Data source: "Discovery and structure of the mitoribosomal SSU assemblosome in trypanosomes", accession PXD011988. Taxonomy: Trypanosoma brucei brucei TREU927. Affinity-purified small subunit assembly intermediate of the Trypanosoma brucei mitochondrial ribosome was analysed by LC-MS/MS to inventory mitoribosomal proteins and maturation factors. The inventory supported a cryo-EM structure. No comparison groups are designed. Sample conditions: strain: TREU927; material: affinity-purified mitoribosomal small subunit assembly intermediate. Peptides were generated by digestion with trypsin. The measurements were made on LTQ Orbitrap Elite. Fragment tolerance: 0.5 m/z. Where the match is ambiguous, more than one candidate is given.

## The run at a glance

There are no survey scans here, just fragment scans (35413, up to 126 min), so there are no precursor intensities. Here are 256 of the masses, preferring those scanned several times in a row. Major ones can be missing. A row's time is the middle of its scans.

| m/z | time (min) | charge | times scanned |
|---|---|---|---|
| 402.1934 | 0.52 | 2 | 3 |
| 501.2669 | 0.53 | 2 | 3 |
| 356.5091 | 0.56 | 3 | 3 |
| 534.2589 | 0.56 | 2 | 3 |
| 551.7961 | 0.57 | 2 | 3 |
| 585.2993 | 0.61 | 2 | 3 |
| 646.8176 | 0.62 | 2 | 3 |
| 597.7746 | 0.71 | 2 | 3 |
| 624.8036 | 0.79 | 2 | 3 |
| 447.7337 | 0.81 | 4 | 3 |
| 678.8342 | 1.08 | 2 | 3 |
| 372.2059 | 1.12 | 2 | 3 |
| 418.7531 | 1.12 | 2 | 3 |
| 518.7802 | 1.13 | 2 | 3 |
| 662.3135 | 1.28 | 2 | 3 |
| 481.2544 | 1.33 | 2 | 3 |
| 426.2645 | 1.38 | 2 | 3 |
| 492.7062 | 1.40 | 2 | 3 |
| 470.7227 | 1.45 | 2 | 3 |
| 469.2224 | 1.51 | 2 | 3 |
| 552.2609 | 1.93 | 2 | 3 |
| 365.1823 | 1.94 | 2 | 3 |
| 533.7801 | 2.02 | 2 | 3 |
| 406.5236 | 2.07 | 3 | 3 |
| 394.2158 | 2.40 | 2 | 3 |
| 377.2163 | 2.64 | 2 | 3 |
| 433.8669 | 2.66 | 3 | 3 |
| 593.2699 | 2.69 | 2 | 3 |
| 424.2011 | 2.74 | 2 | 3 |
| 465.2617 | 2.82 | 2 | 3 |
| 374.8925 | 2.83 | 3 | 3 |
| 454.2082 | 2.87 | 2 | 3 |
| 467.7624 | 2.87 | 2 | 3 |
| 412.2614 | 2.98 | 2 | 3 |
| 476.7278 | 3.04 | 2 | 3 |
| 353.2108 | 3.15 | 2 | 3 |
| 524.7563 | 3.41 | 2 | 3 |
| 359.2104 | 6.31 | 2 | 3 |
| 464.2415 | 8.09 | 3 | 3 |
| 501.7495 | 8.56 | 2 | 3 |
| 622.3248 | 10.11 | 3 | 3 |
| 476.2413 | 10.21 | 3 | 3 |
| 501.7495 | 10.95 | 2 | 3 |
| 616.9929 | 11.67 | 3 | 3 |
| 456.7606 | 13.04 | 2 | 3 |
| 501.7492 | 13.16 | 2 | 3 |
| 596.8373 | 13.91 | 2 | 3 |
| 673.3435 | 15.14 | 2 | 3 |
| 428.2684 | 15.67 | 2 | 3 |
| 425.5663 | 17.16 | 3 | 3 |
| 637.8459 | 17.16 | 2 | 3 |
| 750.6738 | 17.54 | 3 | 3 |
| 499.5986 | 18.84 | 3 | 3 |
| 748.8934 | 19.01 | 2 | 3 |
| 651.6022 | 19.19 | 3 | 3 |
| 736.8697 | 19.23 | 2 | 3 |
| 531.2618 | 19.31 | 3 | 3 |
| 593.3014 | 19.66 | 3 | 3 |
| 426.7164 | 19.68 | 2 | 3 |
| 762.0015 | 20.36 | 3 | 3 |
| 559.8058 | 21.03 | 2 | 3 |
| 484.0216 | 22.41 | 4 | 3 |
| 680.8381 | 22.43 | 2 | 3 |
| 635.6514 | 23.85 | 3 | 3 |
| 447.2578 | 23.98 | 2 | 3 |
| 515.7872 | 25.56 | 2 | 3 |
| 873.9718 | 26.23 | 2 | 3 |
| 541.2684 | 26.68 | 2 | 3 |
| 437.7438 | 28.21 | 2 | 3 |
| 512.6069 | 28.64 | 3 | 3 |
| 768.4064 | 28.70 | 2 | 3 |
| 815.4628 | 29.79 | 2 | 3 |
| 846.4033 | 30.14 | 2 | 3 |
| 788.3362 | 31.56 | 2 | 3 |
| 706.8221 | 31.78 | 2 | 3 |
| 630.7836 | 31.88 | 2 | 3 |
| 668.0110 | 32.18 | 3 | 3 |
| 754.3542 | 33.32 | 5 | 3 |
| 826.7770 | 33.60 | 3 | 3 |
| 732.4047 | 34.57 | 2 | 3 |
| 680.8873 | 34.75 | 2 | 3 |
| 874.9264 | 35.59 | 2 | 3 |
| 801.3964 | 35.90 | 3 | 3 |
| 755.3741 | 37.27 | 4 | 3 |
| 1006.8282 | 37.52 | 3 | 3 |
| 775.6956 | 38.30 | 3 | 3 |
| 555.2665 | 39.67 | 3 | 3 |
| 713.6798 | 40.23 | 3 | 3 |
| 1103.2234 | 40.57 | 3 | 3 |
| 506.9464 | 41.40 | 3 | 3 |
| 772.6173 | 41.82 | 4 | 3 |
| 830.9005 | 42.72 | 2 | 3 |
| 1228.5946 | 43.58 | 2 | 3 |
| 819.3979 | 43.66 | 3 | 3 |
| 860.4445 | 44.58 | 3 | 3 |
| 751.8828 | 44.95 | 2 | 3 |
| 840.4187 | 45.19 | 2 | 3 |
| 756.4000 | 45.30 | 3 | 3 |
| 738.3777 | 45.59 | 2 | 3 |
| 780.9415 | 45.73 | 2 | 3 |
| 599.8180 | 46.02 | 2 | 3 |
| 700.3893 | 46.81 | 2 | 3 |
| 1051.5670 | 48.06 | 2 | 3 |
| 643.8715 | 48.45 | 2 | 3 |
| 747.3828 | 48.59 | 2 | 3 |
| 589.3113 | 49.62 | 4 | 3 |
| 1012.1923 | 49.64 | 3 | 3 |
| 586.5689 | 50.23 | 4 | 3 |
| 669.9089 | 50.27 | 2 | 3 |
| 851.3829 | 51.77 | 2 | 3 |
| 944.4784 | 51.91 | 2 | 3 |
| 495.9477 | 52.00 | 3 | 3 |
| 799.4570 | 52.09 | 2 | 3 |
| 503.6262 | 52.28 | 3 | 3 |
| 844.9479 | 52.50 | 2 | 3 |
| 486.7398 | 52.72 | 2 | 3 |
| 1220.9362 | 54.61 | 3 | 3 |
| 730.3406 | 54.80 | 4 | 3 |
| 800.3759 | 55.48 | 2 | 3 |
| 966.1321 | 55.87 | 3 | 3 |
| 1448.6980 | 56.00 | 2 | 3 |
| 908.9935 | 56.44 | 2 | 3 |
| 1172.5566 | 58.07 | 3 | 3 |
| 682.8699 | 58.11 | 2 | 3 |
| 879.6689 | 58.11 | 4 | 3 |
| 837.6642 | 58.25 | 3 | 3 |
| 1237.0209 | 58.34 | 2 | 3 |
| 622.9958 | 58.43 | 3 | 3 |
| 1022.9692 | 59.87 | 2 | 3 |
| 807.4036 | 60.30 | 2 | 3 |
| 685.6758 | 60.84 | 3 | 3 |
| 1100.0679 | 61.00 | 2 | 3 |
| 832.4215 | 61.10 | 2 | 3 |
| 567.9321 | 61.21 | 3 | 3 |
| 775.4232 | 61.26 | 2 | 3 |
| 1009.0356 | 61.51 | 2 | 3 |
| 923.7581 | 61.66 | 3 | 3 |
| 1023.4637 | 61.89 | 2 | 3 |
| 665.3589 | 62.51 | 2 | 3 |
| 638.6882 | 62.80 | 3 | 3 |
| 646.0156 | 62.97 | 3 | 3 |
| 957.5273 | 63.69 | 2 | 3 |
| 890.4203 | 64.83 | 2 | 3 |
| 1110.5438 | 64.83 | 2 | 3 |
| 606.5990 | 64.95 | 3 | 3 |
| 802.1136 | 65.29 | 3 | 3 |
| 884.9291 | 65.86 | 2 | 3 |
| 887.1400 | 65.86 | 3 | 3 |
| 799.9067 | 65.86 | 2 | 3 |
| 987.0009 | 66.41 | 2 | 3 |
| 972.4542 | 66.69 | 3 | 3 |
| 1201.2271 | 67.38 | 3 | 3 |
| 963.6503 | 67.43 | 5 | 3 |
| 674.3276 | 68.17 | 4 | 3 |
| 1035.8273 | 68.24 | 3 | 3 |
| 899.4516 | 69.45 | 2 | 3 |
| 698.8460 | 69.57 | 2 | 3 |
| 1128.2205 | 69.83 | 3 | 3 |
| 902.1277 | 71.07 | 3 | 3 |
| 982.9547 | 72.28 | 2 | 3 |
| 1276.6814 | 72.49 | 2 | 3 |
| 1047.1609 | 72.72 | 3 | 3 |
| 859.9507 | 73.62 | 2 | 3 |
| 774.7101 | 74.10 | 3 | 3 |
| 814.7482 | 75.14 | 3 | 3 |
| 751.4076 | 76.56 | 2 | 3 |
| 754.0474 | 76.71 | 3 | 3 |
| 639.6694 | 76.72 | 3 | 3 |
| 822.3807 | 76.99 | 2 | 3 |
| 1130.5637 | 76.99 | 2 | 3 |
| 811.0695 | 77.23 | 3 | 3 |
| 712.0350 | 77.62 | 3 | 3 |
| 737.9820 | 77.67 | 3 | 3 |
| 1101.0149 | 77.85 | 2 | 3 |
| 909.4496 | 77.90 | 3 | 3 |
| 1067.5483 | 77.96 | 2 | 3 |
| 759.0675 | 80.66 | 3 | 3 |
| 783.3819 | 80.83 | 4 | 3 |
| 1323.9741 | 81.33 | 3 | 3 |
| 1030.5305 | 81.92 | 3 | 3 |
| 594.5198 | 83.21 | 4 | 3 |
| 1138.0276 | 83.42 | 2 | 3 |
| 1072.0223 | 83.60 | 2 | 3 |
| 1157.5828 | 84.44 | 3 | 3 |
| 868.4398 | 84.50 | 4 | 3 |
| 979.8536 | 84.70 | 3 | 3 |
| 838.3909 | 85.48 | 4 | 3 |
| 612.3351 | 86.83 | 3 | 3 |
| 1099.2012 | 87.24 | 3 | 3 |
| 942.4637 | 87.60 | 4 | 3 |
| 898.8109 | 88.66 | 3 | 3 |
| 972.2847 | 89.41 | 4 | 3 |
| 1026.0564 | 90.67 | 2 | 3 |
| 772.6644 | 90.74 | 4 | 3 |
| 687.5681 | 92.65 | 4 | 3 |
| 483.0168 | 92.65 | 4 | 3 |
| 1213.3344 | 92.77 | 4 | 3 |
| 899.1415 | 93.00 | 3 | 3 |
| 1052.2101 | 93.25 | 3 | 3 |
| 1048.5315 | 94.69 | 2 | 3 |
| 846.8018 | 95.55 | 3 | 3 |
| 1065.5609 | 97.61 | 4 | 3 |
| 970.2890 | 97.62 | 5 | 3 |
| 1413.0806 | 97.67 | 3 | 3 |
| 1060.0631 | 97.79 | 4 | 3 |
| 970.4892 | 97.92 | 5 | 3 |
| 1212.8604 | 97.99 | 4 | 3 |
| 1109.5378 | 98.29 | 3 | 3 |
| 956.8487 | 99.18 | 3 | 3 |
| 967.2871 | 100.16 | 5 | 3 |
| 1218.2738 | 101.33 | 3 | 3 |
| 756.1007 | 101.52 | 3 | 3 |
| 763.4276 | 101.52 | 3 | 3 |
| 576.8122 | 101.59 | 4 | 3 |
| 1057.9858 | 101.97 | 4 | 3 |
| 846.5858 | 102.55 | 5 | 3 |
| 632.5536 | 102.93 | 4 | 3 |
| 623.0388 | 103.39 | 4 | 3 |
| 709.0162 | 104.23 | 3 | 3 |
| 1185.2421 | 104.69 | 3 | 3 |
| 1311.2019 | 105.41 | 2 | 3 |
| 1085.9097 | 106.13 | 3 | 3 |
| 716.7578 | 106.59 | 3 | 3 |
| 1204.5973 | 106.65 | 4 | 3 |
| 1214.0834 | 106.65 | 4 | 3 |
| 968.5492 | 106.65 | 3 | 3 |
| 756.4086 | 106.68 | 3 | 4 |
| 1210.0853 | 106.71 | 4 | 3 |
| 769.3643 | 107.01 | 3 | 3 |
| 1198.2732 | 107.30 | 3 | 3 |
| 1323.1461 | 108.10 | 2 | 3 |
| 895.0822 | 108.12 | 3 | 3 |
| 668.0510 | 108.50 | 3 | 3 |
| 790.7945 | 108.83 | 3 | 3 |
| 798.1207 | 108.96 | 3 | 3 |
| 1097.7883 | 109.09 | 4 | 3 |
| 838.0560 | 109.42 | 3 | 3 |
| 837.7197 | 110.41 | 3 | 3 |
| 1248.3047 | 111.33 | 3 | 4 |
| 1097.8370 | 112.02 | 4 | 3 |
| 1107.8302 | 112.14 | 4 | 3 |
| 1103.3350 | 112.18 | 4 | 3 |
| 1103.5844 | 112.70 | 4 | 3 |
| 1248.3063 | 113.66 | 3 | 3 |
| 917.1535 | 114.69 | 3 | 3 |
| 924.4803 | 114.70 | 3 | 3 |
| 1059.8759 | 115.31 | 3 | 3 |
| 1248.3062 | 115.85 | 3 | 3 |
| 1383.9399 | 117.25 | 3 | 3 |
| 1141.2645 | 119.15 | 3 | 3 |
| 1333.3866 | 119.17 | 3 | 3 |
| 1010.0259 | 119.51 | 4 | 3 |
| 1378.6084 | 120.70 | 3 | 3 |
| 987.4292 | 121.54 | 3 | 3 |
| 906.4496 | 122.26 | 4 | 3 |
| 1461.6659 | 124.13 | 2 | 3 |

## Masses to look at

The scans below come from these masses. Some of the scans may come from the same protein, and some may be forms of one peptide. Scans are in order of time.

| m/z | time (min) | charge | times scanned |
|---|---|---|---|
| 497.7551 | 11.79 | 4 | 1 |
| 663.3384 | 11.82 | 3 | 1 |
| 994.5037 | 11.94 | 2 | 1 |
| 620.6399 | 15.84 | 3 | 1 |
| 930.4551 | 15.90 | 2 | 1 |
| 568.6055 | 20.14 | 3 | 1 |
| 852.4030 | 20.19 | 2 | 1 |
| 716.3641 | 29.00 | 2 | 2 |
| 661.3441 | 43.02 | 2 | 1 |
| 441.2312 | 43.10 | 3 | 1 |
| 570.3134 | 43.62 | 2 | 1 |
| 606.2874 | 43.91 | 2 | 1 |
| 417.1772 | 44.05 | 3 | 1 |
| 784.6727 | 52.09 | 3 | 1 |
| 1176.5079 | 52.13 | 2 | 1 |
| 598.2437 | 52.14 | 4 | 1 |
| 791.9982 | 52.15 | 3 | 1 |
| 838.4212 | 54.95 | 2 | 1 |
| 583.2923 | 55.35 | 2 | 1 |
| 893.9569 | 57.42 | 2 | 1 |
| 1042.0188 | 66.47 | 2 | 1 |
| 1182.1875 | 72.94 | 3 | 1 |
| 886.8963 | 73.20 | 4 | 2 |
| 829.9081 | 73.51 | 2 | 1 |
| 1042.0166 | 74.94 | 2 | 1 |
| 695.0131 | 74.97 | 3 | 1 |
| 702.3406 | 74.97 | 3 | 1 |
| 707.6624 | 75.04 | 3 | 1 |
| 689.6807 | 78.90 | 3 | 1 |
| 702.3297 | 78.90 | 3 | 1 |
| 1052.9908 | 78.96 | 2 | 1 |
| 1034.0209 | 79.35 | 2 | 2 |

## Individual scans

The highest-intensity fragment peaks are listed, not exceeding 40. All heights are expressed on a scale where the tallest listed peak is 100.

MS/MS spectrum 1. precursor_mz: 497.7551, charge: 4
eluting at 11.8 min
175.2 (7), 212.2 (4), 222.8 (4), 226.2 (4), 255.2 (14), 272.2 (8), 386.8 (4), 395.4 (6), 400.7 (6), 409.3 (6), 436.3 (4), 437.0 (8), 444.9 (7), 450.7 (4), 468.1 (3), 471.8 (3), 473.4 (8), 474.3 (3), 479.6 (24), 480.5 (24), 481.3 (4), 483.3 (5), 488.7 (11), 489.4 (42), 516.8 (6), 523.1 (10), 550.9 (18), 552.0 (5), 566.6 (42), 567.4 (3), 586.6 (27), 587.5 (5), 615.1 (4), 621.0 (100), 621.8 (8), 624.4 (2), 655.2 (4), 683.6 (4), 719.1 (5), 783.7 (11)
Leading candidate: KYMEAGHAVTPTEELRR (99%)
Matched peaks:
ion	m/z
y1	175.2
b8^2+	444.9
y13^3+	479.6
y14^3+	523.1
y9^2+	550.9
y15^3+	566.6
y10^2+	586.6
y16^3+	621.0
y12^2+	683.6
y13^2+	719.1
y14^2+	783.7

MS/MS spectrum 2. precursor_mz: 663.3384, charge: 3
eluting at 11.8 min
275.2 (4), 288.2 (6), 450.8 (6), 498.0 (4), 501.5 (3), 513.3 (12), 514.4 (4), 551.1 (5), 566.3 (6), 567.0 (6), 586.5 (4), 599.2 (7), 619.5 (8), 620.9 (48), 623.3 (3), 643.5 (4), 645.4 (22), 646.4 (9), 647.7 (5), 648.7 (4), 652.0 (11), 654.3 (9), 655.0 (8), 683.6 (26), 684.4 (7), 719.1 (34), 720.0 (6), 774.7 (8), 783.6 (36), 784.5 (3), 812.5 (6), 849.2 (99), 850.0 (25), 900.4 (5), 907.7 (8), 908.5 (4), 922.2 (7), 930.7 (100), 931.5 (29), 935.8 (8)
Same neutral mass as scan 1, in a different charge state and at about the same time. Shared peaks include that scan's y10^2+, y12^2+, y13^2+, y14^2+ and y16^3+.
Leading candidate: KYMEAGHAVTPTEELRR (99%)
Matched peaks:
ion	m/z
b2-17	275.2
y7^2+	450.8
y8^2+	501.5
y10^2+	586.5
y16^3+	620.9
b5	623.3
y11^2+	655.0
y12^2+	683.6
y13^2+	719.1
y14-18^2+	774.7
y14^2+	783.6
y15^2+	849.2
y7	900.4
b16^2+	907.7
y16^2+	930.7

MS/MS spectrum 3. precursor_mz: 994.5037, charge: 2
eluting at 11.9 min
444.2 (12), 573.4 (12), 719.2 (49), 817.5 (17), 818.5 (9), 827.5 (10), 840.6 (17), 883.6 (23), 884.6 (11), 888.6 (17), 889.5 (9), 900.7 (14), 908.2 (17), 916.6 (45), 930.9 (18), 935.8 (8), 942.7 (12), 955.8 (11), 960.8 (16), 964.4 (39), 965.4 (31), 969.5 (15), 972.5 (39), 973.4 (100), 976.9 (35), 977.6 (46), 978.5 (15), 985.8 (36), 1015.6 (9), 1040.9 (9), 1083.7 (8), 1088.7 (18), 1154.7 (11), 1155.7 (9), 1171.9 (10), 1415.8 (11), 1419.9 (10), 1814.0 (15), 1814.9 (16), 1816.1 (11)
Same neutral mass as scan 2, at another charge and at about the same time. Recurring here: scan 2's y7, y13^2+ and y16^2+.
Leading candidate: KYMEAGHAVTPTEELRR (99%)
Matched peaks:
ion	m/z
y4	573.4
y13^2+	719.2
b7	817.5
b7 13C	818.5
y7-17	883.6
y7-17 13C	884.6
b8	888.6
b8 13C	889.5
y7	900.7
y16^2+	930.9
b9-18	969.5
parent-18^2+	985.8
y9-17	1083.7
b10	1088.7
y10-17	1154.7
y10-17 13C	1155.7
y10	1171.9
b13	1415.8
y13-17	1419.9
b16	1814.0
b16 13C	1814.9

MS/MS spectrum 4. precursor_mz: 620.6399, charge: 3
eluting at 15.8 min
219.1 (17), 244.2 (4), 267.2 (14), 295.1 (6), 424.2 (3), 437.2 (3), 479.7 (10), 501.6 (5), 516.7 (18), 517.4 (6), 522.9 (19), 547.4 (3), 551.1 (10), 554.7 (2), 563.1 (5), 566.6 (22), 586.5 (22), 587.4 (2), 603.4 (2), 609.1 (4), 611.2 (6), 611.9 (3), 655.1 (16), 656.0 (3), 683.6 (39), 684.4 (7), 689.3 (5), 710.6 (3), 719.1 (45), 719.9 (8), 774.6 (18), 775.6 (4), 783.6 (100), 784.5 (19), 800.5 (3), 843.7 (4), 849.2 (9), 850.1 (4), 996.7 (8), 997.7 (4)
Compared with scan 1, the neutral mass is about 128.09 Da lighter. Recurring here: scan 1's y9^2+, y10^2+, y12^2+, y13^2+, y13^3+, y14^2+, y14^3+ and y15^3+.
Leading candidate: YMEAGHAVTPTEELRR (99%)
Matched peaks:
ion	m/z
a2	267.2
b2	295.1
b3	424.2
y13^3+	479.7
y8^2+	501.6
y14-18^3+	516.7
y14^3+	522.9
y9^2+	551.1
y15^3+	566.6
y10^2+	586.5
y11^2+	655.1
y12^2+	683.6
b6	689.3
y13^2+	719.1
y14-18^2+	774.6
y14^2+	783.6
b15^2+	843.7
y15^2+	849.2

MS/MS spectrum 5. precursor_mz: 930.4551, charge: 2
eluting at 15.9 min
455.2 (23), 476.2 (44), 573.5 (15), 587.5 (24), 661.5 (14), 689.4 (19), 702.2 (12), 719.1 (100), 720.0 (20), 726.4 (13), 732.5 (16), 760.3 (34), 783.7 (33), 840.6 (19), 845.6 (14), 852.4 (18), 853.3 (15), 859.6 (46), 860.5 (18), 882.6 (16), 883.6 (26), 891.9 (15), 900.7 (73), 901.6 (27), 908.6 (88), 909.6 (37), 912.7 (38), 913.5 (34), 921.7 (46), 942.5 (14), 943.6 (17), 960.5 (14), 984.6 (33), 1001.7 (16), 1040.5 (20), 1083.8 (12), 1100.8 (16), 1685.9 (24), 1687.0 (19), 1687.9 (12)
The same neutral mass as scan 4, at another charge and at about the same time. The peaks in common include that scan's b6, y13^2+ and y14^2+.
Leading candidate: YMEAGHAVTPTEELRR (99%)
Matched peaks:
ion	m/z
y4	573.5
a6	661.5
b6	689.4
y13^2+	719.1
a7	732.5
b7	760.3
y14^2+	783.7
b8	859.6
b8 13C	860.5
y7-18	882.6
y7-17	883.6
y7	900.7
y7 13C	901.6
parent-18^2+	921.7
b9-18	942.5
b9	960.5
y8-17	984.6
y8	1001.7
y9-17	1083.8
y9	1100.8
b15	1685.9
b15 13C	1687.0

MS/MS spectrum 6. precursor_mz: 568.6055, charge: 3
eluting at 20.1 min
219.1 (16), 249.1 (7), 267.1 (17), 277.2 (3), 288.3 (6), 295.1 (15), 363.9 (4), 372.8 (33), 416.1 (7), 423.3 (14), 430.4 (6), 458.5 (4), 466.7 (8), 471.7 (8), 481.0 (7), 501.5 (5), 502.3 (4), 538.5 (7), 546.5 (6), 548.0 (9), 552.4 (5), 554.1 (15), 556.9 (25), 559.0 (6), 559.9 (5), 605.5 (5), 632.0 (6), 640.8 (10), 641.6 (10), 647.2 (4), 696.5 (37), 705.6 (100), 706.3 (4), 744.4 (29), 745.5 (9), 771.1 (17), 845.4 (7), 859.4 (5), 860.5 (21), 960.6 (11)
Relative to scan 5, the neutral mass is about 156.10 Da lighter. Shared peaks include that scan's b8 and b9. Shifted by that mass, divided by the ion's charge: scan 5's y7 to 744.4 (y6 here), y8 to 845.4 (y7 here), y13^2+ to 640.8 (y12^2+ here), y14^2+ to 705.6 (y13^2+ here).
Leading candidate: YMEAGHAVTPTEELR (99%)
Matched peaks:
ion	m/z
a2	267.1
b2-18	277.2
y2	288.3
b2	295.1
y6^2+	372.8
y7^2+	423.3
b8^2+	430.4
b9^2+	481.0
y4	546.5
b5	552.4
y11^2+	605.5
y12^2+	640.8
y5	647.2
y13-18^2+	696.5
y13^2+	705.6
y6	744.4
y6 13C	745.5
y14^2+	771.1
y7	845.4
b8	859.4
b9	960.6

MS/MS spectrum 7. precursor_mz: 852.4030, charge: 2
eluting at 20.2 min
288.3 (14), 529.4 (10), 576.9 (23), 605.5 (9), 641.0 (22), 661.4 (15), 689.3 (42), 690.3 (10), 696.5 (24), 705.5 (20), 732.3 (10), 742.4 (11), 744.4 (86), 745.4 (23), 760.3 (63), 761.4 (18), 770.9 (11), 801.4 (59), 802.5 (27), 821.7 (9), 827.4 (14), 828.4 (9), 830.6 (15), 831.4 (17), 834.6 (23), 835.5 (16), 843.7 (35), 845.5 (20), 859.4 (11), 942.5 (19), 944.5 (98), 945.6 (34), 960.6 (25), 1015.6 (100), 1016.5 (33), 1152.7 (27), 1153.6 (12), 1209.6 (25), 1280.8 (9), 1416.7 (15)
Same neutral mass as scan 6, at another charge and at about the same time. Recurring here: that scan's b9, y2, y6, y7, y11^2+, y12^2+, y13^2+ and y14^2+.
Leading candidate: YMEAGHAVTPTEELR (99%)
Matched peaks:
ion	m/z
y2	288.3
y4-17 or b10^2+	529.4
y10^2+	576.9
y11^2+	605.5
y12^2+	641.0
a6	661.4
b6	689.3
b6 13C	690.3
y13-18^2+	696.5
y13^2+	705.5
a7	732.3
b7-18	742.4
y6	744.4
y6 13C	745.4
b7	760.3
b7 13C	761.4
y14^2+	770.9
y7-18	827.4
a8	831.4
parent-18^2+	843.7
y7	845.5
b8	859.4
b9-18	942.5
y8	944.5
y8 13C	945.6
b9	960.6
y9	1015.6
y9 13C	1016.5
y10	1152.7
y10 13C	1153.6
y11	1209.6
y12	1280.8
b13	1416.7

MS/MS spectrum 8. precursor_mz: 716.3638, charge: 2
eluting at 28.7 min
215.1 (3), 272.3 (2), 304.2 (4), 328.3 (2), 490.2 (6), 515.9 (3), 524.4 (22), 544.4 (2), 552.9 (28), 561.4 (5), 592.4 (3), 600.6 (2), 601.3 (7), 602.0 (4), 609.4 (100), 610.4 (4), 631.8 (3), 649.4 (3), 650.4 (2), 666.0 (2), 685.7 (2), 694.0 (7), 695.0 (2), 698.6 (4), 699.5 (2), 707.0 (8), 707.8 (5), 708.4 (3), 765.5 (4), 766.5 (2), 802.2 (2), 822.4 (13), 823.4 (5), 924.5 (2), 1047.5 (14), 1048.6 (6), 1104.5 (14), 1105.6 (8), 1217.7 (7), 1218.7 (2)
Leading candidate: TILGPQGGFAGEER (99%)
Matched peaks:
ion	m/z
b2	215.1
y2	304.2
b3	328.3
y4	490.2
y10^2+	524.4
y11^2+	552.9
y5	561.4
b6-18	592.4
y12^2+	609.4
b6	610.4
b7-18	649.4
y13^2+	666.0
parent-18^2+	707.0
y6	708.4
y7	765.5
y7 13C	766.5
y8	822.4
y8 13C	823.4
b10-18	924.5
y10	1047.5
y10 13C	1048.6
y11	1104.5
y11 13C	1105.6
y12	1217.7
y12 13C	1218.7

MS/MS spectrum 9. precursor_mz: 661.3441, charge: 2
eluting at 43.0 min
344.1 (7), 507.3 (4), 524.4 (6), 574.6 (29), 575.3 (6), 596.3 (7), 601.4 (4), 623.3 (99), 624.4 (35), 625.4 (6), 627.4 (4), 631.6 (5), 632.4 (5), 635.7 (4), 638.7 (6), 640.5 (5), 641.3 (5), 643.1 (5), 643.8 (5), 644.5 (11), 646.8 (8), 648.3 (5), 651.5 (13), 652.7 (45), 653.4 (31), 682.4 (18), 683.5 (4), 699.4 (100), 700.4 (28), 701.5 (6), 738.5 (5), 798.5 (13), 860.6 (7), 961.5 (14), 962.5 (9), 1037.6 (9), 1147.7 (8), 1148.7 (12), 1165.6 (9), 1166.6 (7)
Leading candidate: RQWLDVYWR (99%)
Matched peaks:
ion	m/z
y2-17	344.1
y3-17	507.3
y3	524.4
y4	623.3
y4 13C	624.4
parent-18^2+	652.7
b5-17	682.4
b5-17 13C	683.5
b5	699.4
b5 13C	700.4
y5	738.5
b6	798.5
b7	961.5
b7 13C	962.5
y7	1037.6
y8-17	1148.7
y8	1165.6
y8 13C	1166.6

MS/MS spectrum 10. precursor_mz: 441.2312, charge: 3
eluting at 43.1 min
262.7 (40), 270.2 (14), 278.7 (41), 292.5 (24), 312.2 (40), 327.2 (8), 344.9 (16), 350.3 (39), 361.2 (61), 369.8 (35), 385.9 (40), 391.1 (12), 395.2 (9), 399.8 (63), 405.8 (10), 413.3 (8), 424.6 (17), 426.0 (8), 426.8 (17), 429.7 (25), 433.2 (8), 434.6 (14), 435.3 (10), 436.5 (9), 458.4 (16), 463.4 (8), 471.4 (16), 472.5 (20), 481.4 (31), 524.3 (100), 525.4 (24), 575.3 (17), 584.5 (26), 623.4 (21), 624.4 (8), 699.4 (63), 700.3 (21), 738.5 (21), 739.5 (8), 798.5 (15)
Same neutral mass as scan 9, at another charge and at about the same time. Recurring here: that scan's b5, b6, y3, y4 and y5.
Leading candidate: RQWLDVYWR (99%)
Matched peaks:
ion	m/z
y3^2+	262.7
y4^2+	312.2
b5^2+	350.3
y2	361.2
y5^2+	369.8
b6^2+	399.8
b3	471.4
b7-18^2+	472.5
b7^2+	481.4
y3	524.3
y3 13C	525.4
b4	584.5
y4	623.4
y4 13C	624.4
b5	699.4
b5 13C	700.3
y5	738.5
y5 13C	739.5
b6	798.5

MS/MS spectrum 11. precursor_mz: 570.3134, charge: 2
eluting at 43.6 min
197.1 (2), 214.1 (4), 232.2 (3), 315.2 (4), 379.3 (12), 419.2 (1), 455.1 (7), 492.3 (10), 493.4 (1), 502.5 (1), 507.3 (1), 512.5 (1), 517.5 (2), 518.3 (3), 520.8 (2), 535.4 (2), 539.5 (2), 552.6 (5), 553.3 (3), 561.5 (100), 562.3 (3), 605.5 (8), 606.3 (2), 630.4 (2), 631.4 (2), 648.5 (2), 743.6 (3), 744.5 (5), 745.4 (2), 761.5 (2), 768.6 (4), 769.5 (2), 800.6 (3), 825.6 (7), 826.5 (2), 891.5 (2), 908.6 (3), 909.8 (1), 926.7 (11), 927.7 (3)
Leading candidate: VNTGYLLFGR (99%)
Matched peaks:
ion	m/z
b2-17	197.1
y2	232.2
b3	315.2
y3	379.3
y4	492.3
y4 13C	493.4
b5-17	518.3
b5	535.4
parent-18^2+	561.5
y5	605.5
y5 13C	606.3
b6-18	630.4
b6	648.5
b7-18	743.6
b7-17	744.5
b7-17 13C	745.4
b7	761.5
y6	768.6
y6 13C	769.5
y7	825.6
y7 13C	826.5
y8	926.7
y8 13C	927.7

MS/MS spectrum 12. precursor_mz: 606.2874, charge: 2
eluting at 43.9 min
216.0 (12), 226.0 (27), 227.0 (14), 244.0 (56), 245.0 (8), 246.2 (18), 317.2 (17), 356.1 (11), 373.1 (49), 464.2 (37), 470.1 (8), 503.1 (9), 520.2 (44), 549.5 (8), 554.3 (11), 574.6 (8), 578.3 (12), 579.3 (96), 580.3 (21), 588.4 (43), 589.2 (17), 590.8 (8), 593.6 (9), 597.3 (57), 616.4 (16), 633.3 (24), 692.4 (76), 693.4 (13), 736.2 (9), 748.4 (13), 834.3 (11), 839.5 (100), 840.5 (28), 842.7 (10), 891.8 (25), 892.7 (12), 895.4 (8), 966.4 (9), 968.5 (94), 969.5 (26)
Leading candidate: NEEFLDFAAR (99%)
Matched peaks:
ion	m/z
a2	216.0
b2-18	226.0
b2	244.0
y2	246.2
y3	317.2
b3-17	356.1
b3	373.1
y4	464.2
b4-17	503.1
b4	520.2
y9^2+	549.5
y5	579.3
y5 13C	580.3
parent-18^2+	597.3
b5-17	616.4
b5	633.3
y6	692.4
y6 13C	693.4
b6	748.4
y7	839.5
y7 13C	840.5
b7	895.4
b8	966.4
y8	968.5
y8 13C	969.5

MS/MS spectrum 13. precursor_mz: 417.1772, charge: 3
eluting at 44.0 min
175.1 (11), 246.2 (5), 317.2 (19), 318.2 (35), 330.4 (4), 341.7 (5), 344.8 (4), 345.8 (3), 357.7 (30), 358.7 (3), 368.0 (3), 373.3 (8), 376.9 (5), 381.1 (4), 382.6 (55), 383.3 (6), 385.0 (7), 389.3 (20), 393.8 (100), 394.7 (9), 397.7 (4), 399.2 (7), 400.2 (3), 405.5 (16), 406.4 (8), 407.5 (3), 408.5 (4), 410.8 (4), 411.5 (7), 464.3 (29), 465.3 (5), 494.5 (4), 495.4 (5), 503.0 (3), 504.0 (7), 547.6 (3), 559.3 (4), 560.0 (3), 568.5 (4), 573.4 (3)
Compared with scan 12, this peptide measures about 37.95 Da heavier. Recurring here: scan 12's y2, y3 and y4.
Leading candidate: NEEFLDFAAR and a calcium ion in place of two protons (+37.947 Da), position not fixed by the fragments (90%)
Matched peaks:
ion	m/z
y1	175.1
y2	246.2
y3	317.2
b6^2+	393.8
y4	464.3
y4 13C	465.3

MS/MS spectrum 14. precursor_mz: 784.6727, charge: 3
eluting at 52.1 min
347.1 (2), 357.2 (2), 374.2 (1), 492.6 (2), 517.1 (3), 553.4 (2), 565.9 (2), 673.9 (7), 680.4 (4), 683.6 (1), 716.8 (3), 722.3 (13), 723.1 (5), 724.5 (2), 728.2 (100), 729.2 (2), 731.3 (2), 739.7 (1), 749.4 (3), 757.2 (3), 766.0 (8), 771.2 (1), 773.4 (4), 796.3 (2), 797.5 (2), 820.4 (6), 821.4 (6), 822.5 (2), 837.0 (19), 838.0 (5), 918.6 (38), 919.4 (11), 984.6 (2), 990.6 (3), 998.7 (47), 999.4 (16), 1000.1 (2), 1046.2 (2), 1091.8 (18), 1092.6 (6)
Leading candidate: GLWC(cam)YNPDTDKYDC(cam)FIER (99%)
Matched peaks:
ion	m/z
b4	517.1
y10^2+	673.9
b5	680.4
y11-18^2+ or y16-18^3+	722.3
y5	724.5
y16^3+	728.2
y17^3+	766.0
y13^2+	837.0
y14^2+	918.6
y15^2+	998.7
y16^2+	1091.8

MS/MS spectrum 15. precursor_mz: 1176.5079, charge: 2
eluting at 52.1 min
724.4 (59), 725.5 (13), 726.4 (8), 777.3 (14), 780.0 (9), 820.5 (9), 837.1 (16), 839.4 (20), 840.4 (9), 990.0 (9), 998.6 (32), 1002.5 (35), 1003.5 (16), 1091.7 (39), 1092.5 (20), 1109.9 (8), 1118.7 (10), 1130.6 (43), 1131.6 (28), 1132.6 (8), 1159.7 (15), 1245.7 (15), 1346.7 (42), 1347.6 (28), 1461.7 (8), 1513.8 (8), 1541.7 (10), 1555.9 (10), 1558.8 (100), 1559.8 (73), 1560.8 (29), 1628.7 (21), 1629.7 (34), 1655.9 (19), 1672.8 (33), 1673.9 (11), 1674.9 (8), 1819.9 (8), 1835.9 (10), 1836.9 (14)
Same neutral mass as scan 14, in a different charge state and at about the same time. The peaks in common include that scan's y5, y13^2+, y15^2+ and y16^2+.
Leading candidate: GLWC(cam)YNPDTDKYDC(cam)FIER (99%)
Matched peaks:
ion	m/z
y5	724.4
y5 13C	725.5
b6-17	777.3
y12^2+	780.0
y13^2+	837.1
y6	839.4
y6 13C	840.4
y15^2+	998.6
y7	1002.5
y7 13C	1003.5
y16^2+	1091.7
y8	1130.6
y8 13C	1131.6
y9	1245.7
y10	1346.7
y10 13C	1347.6
y11	1461.7
b12	1513.8
y12-17	1541.7
y12	1558.8
y12 13C	1559.8
b13	1628.7
y13-17	1655.9
y13	1672.8
y13 13C	1673.9
y14	1835.9
y14 13C	1836.9

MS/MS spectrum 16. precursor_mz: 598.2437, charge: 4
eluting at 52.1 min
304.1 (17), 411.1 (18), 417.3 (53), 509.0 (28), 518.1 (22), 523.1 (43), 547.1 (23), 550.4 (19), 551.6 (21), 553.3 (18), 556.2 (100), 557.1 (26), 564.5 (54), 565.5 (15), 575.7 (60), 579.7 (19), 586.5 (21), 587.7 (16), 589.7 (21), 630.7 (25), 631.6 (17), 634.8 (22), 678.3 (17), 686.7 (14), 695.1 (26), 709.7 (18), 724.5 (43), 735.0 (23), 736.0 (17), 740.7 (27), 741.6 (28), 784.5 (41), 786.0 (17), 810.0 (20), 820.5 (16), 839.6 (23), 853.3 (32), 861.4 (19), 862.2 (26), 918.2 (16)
Leading candidate: GLWC(cam)YNPDTDKYDC(cam)FIER and a calcium ion in place of two protons (+37.947 Da), position not fixed by the fragments (90%)
Matched peaks:
ion	m/z
y2	304.1
y3	417.3
b8^2+	523.1
y4	564.5
y4 13C	565.5
b11^2+	695.1
y5	724.5
y6	839.6

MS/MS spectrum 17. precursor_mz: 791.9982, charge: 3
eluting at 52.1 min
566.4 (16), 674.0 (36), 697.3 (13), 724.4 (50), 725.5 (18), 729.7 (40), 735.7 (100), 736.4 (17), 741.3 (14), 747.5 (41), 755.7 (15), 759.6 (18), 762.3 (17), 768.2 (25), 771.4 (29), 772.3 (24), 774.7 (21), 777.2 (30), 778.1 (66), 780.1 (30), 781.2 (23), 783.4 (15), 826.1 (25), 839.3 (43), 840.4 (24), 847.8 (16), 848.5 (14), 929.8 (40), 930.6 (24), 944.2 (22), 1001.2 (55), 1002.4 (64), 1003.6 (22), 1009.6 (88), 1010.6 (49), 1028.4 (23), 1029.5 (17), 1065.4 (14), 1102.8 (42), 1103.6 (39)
Leading candidate: GLWC(cam)YNPDTDKYDC(cam)FIER, carrying a sodium ion in place of a proton (+21.982 Da) at an undetermined site (40%)
Matched peaks:
ion	m/z
y10^2+	674.0
y5	724.4
y5 13C	725.5
b12^2+	768.2
b13^2+	826.1
y6	839.3
y6 13C	840.4
y13^2+	847.8
y14^2+	929.8
y7	1002.4
y15^2+	1009.6
b8	1028.4
b8 13C	1029.5
y16^2+	1102.8

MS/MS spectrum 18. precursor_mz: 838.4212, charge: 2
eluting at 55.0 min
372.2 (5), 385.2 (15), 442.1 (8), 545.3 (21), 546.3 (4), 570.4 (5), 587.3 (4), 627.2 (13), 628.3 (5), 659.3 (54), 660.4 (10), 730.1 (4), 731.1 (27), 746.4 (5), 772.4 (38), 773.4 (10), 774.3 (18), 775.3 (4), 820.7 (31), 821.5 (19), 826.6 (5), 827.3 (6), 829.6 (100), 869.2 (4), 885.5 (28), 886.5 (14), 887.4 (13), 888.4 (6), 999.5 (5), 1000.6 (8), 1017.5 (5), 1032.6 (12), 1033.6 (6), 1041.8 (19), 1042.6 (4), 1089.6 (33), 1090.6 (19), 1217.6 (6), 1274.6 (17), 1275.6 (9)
Leading candidate: QSWGQGFLINC(cam)PLR (99%)
Matched peaks:
ion	m/z
y3	385.2
b4-17	442.1
y4	545.3
y4 13C	546.3
b5-17	570.4
b5	587.3
b6-17	627.2
b6-17 13C	628.3
y5	659.3
y5 13C	660.4
y12^2+	731.1
y6	772.4
y6 13C	773.4
b7-17 or y13^2+	774.3
parent-18^2+	829.6
y7	885.5
y7 13C	886.5
b9-18	999.5
b9-17	1000.6
b9	1017.5
y8	1032.6
y8 13C	1033.6
y9	1089.6
y9 13C	1090.6
y10	1217.6
y11	1274.6
y11 13C	1275.6

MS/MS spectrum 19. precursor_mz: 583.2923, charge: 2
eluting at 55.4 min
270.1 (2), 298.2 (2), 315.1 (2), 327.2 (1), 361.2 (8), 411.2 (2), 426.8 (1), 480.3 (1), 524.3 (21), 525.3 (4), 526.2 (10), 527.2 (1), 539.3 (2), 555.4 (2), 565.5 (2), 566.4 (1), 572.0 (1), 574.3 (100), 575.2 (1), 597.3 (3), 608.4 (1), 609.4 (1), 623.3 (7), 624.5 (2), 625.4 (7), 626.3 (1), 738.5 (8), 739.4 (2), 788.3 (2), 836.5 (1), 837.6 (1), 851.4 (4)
Against scan 10, this peptide measures about 156.10 Da lighter. Recurring here: that scan's y2, y3, y4 and y5.
Leading candidate: QWLDVYWR (99%)
Matched peaks:
ion	m/z
b2-17	298.2
y2	361.2
b3-17	411.2
y3	524.3
b4-17	526.2
b4-17 13C	527.2
parent-18^2+	574.3
y4	623.3
b5-17	625.4
b5-17 13C	626.3
y5	738.5
y5 13C	739.4
b6-17	788.3
y6	851.4

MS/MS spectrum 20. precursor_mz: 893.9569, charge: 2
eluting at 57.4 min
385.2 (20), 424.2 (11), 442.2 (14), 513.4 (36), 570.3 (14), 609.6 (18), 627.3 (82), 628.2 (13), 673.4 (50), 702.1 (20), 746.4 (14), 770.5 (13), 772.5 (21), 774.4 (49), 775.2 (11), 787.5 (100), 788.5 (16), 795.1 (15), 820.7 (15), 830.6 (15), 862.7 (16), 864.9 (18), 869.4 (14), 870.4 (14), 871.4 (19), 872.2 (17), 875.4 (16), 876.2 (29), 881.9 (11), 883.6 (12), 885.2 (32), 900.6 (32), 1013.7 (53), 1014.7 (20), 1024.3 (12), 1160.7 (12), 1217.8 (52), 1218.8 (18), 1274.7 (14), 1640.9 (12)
Leading candidate: (pyro)-QSWGQGFLINC(cam)PLRK (99%)
Matched peaks:
ion	m/z
b3	385.2
b4-18	424.2
b4	442.2
y4	513.4
b5	570.3
y10^2+	609.6
b6	627.3
b6 13C	628.2
y5	673.4
y12^2+	702.1
a7	746.4
y6-17	770.5
b7	774.4
b7 13C	775.2
y6	787.5
y6 13C	788.5
y13^2+	795.1
b8-18	869.4
y7-17	883.6
parent-18^2+	885.2
y7	900.6
y8	1013.7
y8 13C	1014.7
y9	1160.7
y10	1217.8
y10 13C	1218.8
b11	1274.7
b14	1640.9

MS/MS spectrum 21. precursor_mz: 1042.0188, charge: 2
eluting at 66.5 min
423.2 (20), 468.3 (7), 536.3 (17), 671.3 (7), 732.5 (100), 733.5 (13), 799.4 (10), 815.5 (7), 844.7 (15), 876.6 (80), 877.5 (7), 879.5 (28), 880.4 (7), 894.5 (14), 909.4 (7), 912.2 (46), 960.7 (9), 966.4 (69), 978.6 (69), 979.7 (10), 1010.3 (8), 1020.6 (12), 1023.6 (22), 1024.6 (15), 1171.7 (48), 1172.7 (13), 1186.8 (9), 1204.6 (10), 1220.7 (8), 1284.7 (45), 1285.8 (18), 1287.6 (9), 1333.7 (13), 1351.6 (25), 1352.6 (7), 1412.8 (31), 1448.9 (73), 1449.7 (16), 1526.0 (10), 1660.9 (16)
Leading candidate: EMAPELQLEYM(ox)PVLFTR (99%)
Matched peaks:
ion	m/z
y3	423.2
y4	536.3
b6	671.3
y6	732.5
y6 13C	733.5
b7	799.4
y14^2+	876.6
y7	879.5
y7 13C	880.4
b8-18	894.5
y15^2+	912.2
b9-18	1023.6
y9	1171.7
y9 13C	1172.7
b10	1204.6
y10	1284.7
y10 13C	1285.8
b11-18	1333.7
b11	1351.6
b11 13C	1352.6
y11	1412.8
y12	1526.0
b14	1660.9

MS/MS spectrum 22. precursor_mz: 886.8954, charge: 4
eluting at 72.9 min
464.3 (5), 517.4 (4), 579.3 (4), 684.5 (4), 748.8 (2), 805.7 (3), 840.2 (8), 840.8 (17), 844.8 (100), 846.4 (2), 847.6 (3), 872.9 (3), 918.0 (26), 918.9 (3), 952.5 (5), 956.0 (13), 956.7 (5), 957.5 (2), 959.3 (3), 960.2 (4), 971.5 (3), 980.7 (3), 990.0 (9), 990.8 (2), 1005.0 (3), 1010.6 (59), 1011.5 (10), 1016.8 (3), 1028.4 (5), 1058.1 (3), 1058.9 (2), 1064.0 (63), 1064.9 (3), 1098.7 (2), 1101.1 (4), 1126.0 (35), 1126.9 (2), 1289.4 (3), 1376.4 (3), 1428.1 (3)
Leading candidate: GLWC(cam)YNPDTDKYDC(cam)FIERNEEFLDFAAR (90%)
Matched peaks:
ion	m/z
y4	464.3
b4	517.4
y5	579.3
y11^2+	684.5
y22^3+	918.0
y23^3+	956.0
b20^2+	1289.4
y22^2+	1376.4

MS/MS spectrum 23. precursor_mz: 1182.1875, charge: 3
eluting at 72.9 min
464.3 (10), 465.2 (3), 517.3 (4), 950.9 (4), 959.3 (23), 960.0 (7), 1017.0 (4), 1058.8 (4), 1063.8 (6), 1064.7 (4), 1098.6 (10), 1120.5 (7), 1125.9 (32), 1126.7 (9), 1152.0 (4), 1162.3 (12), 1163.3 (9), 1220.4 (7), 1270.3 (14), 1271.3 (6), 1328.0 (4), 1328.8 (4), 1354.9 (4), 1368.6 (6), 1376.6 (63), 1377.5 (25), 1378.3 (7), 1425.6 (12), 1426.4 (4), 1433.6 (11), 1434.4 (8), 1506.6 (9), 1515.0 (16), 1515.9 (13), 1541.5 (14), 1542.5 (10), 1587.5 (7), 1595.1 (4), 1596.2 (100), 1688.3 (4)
The same neutral mass as scan 22, in a different charge state and at about the same time. The peaks in common include scan 22's b4, y4 and y22^2+.
Leading candidate: GLWC(cam)YNPDTDKYDC(cam)FIERNEEFLDFAAR (90%)
Matched peaks:
ion	m/z
y4	464.3
y4 13C	465.2
b4	517.3
y15^2+ or b15-18^2+	959.3
y25^3+	1063.8
y26^3+	1125.9
y18^2+	1162.3
y20^2+	1270.3
y21^2+	1328.0
y22^2+	1376.6
y23^2+	1433.6
y24^2+	1515.0
b24^2+	1541.5
y25^2+	1595.1

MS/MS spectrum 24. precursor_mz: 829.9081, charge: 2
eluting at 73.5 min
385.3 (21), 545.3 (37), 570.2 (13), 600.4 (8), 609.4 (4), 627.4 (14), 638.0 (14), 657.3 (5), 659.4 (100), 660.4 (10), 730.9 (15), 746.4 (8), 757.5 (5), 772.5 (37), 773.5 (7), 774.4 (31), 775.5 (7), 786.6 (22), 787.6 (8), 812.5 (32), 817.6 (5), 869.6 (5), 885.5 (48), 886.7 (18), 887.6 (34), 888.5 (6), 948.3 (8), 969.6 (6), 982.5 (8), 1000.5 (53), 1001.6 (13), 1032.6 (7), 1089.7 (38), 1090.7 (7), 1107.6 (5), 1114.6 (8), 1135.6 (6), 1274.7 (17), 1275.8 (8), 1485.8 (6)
Compared with scan 18, the neutral mass is about 17.03 Da lighter. Shared peaks include that scan's y4, y5, y6, y7, y8, y9, y11 and y12^2+. Moved by the same mass: scan 18's b5 to 570.2, b9 to 1000.5.
Leading candidate: (pyro)-QSWGQGFLINC(cam)PLR (99%)
Matched peaks:
ion	m/z
y3	385.3
y4	545.3
b5	570.2
b6	627.4
y11^2+	638.0
y5	659.4
y5 13C	660.4
y12^2+	730.9
a7	746.4
y6	772.5
y6 13C	773.5
b7	774.4
b7 13C	775.5
b8-18	869.6
y7	885.5
y7 13C	886.7
b8	887.6
b8 13C	888.5
b9-18	982.5
b9	1000.5
b9 13C	1001.6
y8	1032.6
y9	1089.7
y9 13C	1090.7
b10	1114.6
y11	1274.7
y11 13C	1275.8

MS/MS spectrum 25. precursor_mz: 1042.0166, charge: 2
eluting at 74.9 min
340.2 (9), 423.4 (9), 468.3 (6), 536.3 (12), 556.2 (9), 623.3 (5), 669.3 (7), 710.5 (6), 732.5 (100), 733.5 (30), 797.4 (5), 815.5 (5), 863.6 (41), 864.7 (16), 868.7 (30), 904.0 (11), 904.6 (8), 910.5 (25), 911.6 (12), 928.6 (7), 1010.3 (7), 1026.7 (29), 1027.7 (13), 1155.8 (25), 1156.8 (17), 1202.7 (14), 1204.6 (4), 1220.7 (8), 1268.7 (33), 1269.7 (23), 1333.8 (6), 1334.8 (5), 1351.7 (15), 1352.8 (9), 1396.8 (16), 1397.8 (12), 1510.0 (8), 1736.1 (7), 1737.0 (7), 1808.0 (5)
Same precursor as scan 21, but 8 min later. A modification may sit on another residue here, which would move the fragments between the two sites. The peaks in common include scan 21's b11, y3, y4 and y6.
Leading candidate: EM(ox)APELQLEYMPVLFTR (99%)
Matched peaks:
ion	m/z
y3	423.4
y4	536.3
b5-18	556.2
b6-18	669.3
y6	732.5
y6 13C	733.5
b7-18	797.4
b7	815.5
y7	863.6
y7 13C	864.7
y14^2+	868.7
y15^2+	904.0
b8-18	910.5
b8-18 13C	911.6
b8	928.6
y8	1026.7
y8 13C	1027.7
y9	1155.8
y9 13C	1156.8
b10-18	1202.7
b10	1220.7
y10	1268.7
y10 13C	1269.7
b11-18	1333.8
b11	1351.7
b11 13C	1352.8
y11	1396.8
y11 13C	1397.8
y12	1510.0
y14	1736.1
y14 13C	1737.0
b15	1808.0

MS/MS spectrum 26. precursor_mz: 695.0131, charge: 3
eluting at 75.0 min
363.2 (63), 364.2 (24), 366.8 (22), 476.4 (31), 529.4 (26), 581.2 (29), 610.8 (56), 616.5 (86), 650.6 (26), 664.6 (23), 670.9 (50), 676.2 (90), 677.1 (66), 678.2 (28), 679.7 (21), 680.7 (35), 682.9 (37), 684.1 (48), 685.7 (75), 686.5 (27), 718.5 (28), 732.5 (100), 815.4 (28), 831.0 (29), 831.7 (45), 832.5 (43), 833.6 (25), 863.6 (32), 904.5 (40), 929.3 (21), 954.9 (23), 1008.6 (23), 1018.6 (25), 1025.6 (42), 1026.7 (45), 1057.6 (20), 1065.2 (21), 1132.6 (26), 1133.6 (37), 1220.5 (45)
Same neutral mass as scan 25, at another charge and at about the same time. The peaks in common include that scan's b7, b10, y6, y7 and y8.
Leading candidate: EM(ox)APELQLEYMPVLFTR (90%)
Matched peaks:
ion	m/z
y6^2+	366.8
b9^2+	529.4
b10^2+	610.8
b11^2+	676.2
y6	732.5
b7	815.4
b14^2+	831.0
y7	863.6
b15^2+ or y15^2+	904.5
b16^2+	954.9
y8-18	1008.6
y8	1026.7
b9	1057.6
b10	1220.5

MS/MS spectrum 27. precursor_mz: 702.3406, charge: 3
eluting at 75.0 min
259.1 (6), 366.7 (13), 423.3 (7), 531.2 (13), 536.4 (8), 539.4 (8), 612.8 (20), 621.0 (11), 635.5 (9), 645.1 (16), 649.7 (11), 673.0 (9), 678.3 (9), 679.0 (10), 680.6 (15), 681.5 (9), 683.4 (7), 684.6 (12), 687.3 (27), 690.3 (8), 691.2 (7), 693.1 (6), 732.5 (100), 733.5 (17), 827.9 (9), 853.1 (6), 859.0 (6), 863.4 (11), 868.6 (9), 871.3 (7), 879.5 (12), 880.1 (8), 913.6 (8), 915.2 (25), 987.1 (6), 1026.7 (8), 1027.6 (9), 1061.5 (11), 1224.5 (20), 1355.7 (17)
Compared with scan 21, this peptide measures about 21.98 Da heavier. The peaks in common include that scan's y3, y4 and y6.
Leading candidate: EM(ox)APELQLEYMPVLFTR with a sodium ion in place of a proton (+21.982 Da) (unlocalised) (90%)
Matched peaks:
ion	m/z
y6^2+	366.7
y3	423.3
b9-18^2+	531.2
y4	536.4
b10-18^2+	612.8
y5	635.5
b11-18^2+	678.3
b6 or b11^2+	687.3
y6	732.5
y6 13C	733.5
y7	863.4
y14^2+	879.5
y15^2+	915.2
y8	1026.7
b9-18	1061.5
b10-18	1224.5

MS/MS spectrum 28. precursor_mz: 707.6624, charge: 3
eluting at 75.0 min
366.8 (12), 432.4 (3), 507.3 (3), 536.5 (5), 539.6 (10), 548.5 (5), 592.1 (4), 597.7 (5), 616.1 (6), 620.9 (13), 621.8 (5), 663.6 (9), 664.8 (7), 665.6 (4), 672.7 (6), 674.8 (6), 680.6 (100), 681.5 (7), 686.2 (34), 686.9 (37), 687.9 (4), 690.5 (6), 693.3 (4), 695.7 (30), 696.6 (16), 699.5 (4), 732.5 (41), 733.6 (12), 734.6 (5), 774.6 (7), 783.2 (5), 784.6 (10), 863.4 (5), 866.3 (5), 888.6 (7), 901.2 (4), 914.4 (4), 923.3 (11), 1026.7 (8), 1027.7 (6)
Compared with scan 25, this peptide measures about 37.95 Da heavier. Recurring here: that scan's y4, y6, y7 and y8.
Leading candidate: EM(ox)APELQLEYMPVLFTR + a calcium ion in place of two protons (+37.947 Da) (site open) (85%)
Matched peaks:
ion	m/z
y6^2+	366.8
y7^2+	432.4
y4	536.5
b9-18^2+	539.6
b9^2+	548.5
b10-18^2+	620.9
b11-18^2+	686.2
b11^2+	695.7
y6	732.5
y6 13C	733.6
y12^2+	774.6
b13-18^2+	784.6
y7	863.4
y15^2+ or b15^2+	923.3
y8	1026.7
y8 13C	1027.7

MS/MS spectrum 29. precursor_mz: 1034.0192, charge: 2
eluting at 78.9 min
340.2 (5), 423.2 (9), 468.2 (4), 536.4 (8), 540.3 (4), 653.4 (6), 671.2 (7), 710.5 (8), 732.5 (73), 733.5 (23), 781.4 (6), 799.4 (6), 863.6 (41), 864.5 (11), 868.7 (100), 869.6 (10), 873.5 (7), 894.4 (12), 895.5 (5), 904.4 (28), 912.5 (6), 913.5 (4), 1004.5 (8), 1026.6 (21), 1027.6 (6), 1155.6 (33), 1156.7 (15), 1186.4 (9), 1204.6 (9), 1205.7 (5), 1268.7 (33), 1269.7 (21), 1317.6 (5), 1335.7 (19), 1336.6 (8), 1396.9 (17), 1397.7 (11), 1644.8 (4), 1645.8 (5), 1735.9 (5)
Relative to scan 26, this peptide measures about 15.99 Da lighter. Shared peaks include scan 26's y6, y7 and y8. Shifted by that mass: scan 26's b7 to 799.4, b10 to 1204.6.
Leading candidate: EMAPELQLEYMPVLFTR (99%)
Matched peaks:
ion	m/z
y3	423.2
y4	536.4
b5-18	540.3
b6-18	653.4
b6	671.2
y6	732.5
y6 13C	733.5
b7-18	781.4
b7	799.4
y7	863.6
y7 13C	864.5
y14^2+	868.7
b8-18	894.4
y15^2+	904.4
b8	912.5
b8 13C	913.5
y8	1026.6
y8 13C	1027.6
y9	1155.6
y9 13C	1156.7
b10	1204.6
b10 13C	1205.7
y10	1268.7
y10 13C	1269.7
b11-18	1317.6
b11	1335.7
b11 13C	1336.6
y11	1396.9
y11 13C	1397.7
b14	1644.8
y14	1735.9

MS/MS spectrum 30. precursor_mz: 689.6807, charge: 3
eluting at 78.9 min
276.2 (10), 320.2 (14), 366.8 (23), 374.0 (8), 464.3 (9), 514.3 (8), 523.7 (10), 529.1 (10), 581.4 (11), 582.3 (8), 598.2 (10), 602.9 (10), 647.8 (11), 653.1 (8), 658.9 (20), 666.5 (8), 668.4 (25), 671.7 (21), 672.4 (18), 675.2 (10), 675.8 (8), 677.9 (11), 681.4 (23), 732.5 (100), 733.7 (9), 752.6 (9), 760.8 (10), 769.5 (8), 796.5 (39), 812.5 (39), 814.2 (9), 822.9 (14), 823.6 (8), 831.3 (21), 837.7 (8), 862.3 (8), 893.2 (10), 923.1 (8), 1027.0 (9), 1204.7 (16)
Relative to scan 26, the neutral mass is about 16.00 Da lighter. The peaks in common include that scan's y6 and y6^2+. Moved by the same mass, divided by the ion's charge: scan 26's b10 to 1204.7, b10^2+ to 602.9, b11^2+ to 668.4.
Leading candidate: EMAPELQLEYMPVLFTR (90%)
Matched peaks:
ion	m/z
y2	276.2
y6^2+	366.8
b10^2+	602.9
b11^2+	668.4
y6	732.5
y6 13C	733.7
b14-18^2+	814.2
b10	1204.7

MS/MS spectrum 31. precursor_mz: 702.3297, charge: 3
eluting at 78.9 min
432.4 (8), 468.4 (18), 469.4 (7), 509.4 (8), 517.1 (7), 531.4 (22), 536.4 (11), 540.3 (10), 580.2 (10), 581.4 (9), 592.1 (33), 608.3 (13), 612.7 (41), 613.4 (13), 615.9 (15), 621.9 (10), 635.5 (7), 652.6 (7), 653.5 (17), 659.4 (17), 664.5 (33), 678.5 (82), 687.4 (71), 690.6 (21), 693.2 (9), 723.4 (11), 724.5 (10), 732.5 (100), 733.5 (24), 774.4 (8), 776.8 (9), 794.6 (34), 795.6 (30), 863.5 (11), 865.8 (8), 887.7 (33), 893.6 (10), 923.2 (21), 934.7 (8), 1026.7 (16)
Relative to scan 28, this peptide measures about 16.00 Da lighter. The peaks in common include scan 28's y4, y6, y7, y7^2+, y8 and y12^2+. Moved by the same mass, divided by the ion's charge: that scan's b11^2+ to 687.4.
Leading candidate: EMAPELQLEYMPVLFTR with a calcium ion in place of two protons (+37.947 Da) (unlocalised) (90%)
Matched peaks:
ion	m/z
y7^2+	432.4
b9-18^2+	531.4
y4	536.4
b9^2+ or b5-18	540.3
b10-18^2+	612.7
b10^2+	621.9
y5	635.5
b11-18^2+	678.5
b11^2+	687.4
y6	732.5
y6 13C	733.5
y12^2+	774.4
y7	863.5
y14^2+	887.7
y15^2+	923.2
y8	1026.7

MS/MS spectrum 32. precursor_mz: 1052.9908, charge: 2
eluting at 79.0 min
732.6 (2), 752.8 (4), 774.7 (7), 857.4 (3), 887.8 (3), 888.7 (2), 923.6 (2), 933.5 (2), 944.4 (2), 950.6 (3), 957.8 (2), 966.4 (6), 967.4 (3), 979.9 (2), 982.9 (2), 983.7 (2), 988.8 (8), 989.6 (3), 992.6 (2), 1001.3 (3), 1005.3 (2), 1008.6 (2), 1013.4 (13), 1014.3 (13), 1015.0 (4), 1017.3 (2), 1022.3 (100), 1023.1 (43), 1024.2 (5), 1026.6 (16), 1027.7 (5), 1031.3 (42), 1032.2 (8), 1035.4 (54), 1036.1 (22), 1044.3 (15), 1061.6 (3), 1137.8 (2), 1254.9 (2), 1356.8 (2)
Leading candidate: not identified

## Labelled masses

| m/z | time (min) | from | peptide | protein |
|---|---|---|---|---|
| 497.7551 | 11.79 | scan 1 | KYMEAGHAVTPTEELRR | Tb06.4F7.230 |
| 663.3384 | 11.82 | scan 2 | KYMEAGHAVTPTEELRR | Tb06.4F7.230 |
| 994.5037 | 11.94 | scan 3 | KYMEAGHAVTPTEELRR | Tb06.4F7.230 |
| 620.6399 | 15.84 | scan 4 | YMEAGHAVTPTEELRR | Tb06.4F7.230 |
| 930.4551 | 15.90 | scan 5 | YMEAGHAVTPTEELRR | Tb06.4F7.230 |
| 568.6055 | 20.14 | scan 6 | YMEAGHAVTPTEELR | Tb06.4F7.230 |
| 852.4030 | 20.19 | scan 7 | YMEAGHAVTPTEELR | Tb06.4F7.230 |
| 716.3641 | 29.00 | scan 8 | TILGPQGGFAGEER | Tb06.4F7.230 |
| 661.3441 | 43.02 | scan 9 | RQWLDVYWR | Tb06.4F7.230 |
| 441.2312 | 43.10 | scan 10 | RQWLDVYWR | Tb06.4F7.230 |
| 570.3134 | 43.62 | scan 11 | VNTGYLLFGR | Tb06.4F7.230 |
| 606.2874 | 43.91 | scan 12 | NEEFLDFAAR | Tb06.4F7.230 |
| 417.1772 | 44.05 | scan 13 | NEEFLDFAAR with a calcium ion in place of two protons (+37.947 Da) (unlocalised) | Tb06.4F7.230 |
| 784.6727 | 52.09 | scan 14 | GLWC(cam)YNPDTDKYDC(cam)FIER | Tb06.4F7.230 |
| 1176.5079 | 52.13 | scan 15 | GLWC(cam)YNPDTDKYDC(cam)FIER | Tb06.4F7.230 |
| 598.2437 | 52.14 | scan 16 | GLWC(cam)YNPDTDKYDC(cam)FIER + a calcium ion in place of two protons (+37.947 Da) (site open) | Tb06.4F7.230 |
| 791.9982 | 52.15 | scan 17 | GLWC(cam)YNPDTDKYDC(cam)FIER plus a sodium ion in place of a proton (+21.982 Da), site not determined (only a guess) | Tb06.4F7.230, if the peptide is right |
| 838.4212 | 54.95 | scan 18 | QSWGQGFLINC(cam)PLR | Tb06.4F7.230 |
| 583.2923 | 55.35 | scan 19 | QWLDVYWR | Tb06.4F7.230 |
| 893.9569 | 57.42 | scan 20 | (pyro)-QSWGQGFLINC(cam)PLRK | Tb06.4F7.230 |
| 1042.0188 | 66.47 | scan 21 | EMAPELQLEYM(ox)PVLFTR | Tb06.4F7.230 |
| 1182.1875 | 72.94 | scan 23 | GLWC(cam)YNPDTDKYDC(cam)FIERNEEFLDFAAR | Tb06.4F7.230 |
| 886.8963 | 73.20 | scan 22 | GLWC(cam)YNPDTDKYDC(cam)FIERNEEFLDFAAR | Tb06.4F7.230 |
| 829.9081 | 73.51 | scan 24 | (pyro)-QSWGQGFLINC(cam)PLR | Tb06.4F7.230 |
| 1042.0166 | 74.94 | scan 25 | EM(ox)APELQLEYMPVLFTR | Tb06.4F7.230 |
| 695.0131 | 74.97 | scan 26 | EM(ox)APELQLEYMPVLFTR | Tb06.4F7.230 |
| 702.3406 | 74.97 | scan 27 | EM(ox)APELQLEYMPVLFTR with a sodium ion in place of a proton (+21.982 Da) (unlocalised) | Tb06.4F7.230 |
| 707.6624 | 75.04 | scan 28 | EM(ox)APELQLEYMPVLFTR with a calcium ion in place of two protons (+37.947 Da) (unlocalised) | Tb06.4F7.230 |
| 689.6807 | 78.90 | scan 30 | EMAPELQLEYMPVLFTR | Tb06.4F7.230 |
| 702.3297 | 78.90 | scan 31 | EMAPELQLEYMPVLFTR + a calcium ion in place of two protons (+37.947 Da) (site open) | Tb06.4F7.230 |
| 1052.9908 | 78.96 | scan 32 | unassigned | - |
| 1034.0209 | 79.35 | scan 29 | EMAPELQLEYMPVLFTR | Tb06.4F7.230 |

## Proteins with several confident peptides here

- Scans 1, 2, 3, 4, 5, 6, 7, 8, 9, 10, 11, 12, 13, 14, 15, 16, 18, 19, 20, 21, 22, 23, 24, 25, 26, 27, 28, 29, 30 and 31: 13 peptides of Uncharacterized protein (Tb06.4F7.230, Q586A6). These scans cover residues 10-40, 49-93 and 95-128 of its 205 residues. Scan 17 may belong here too.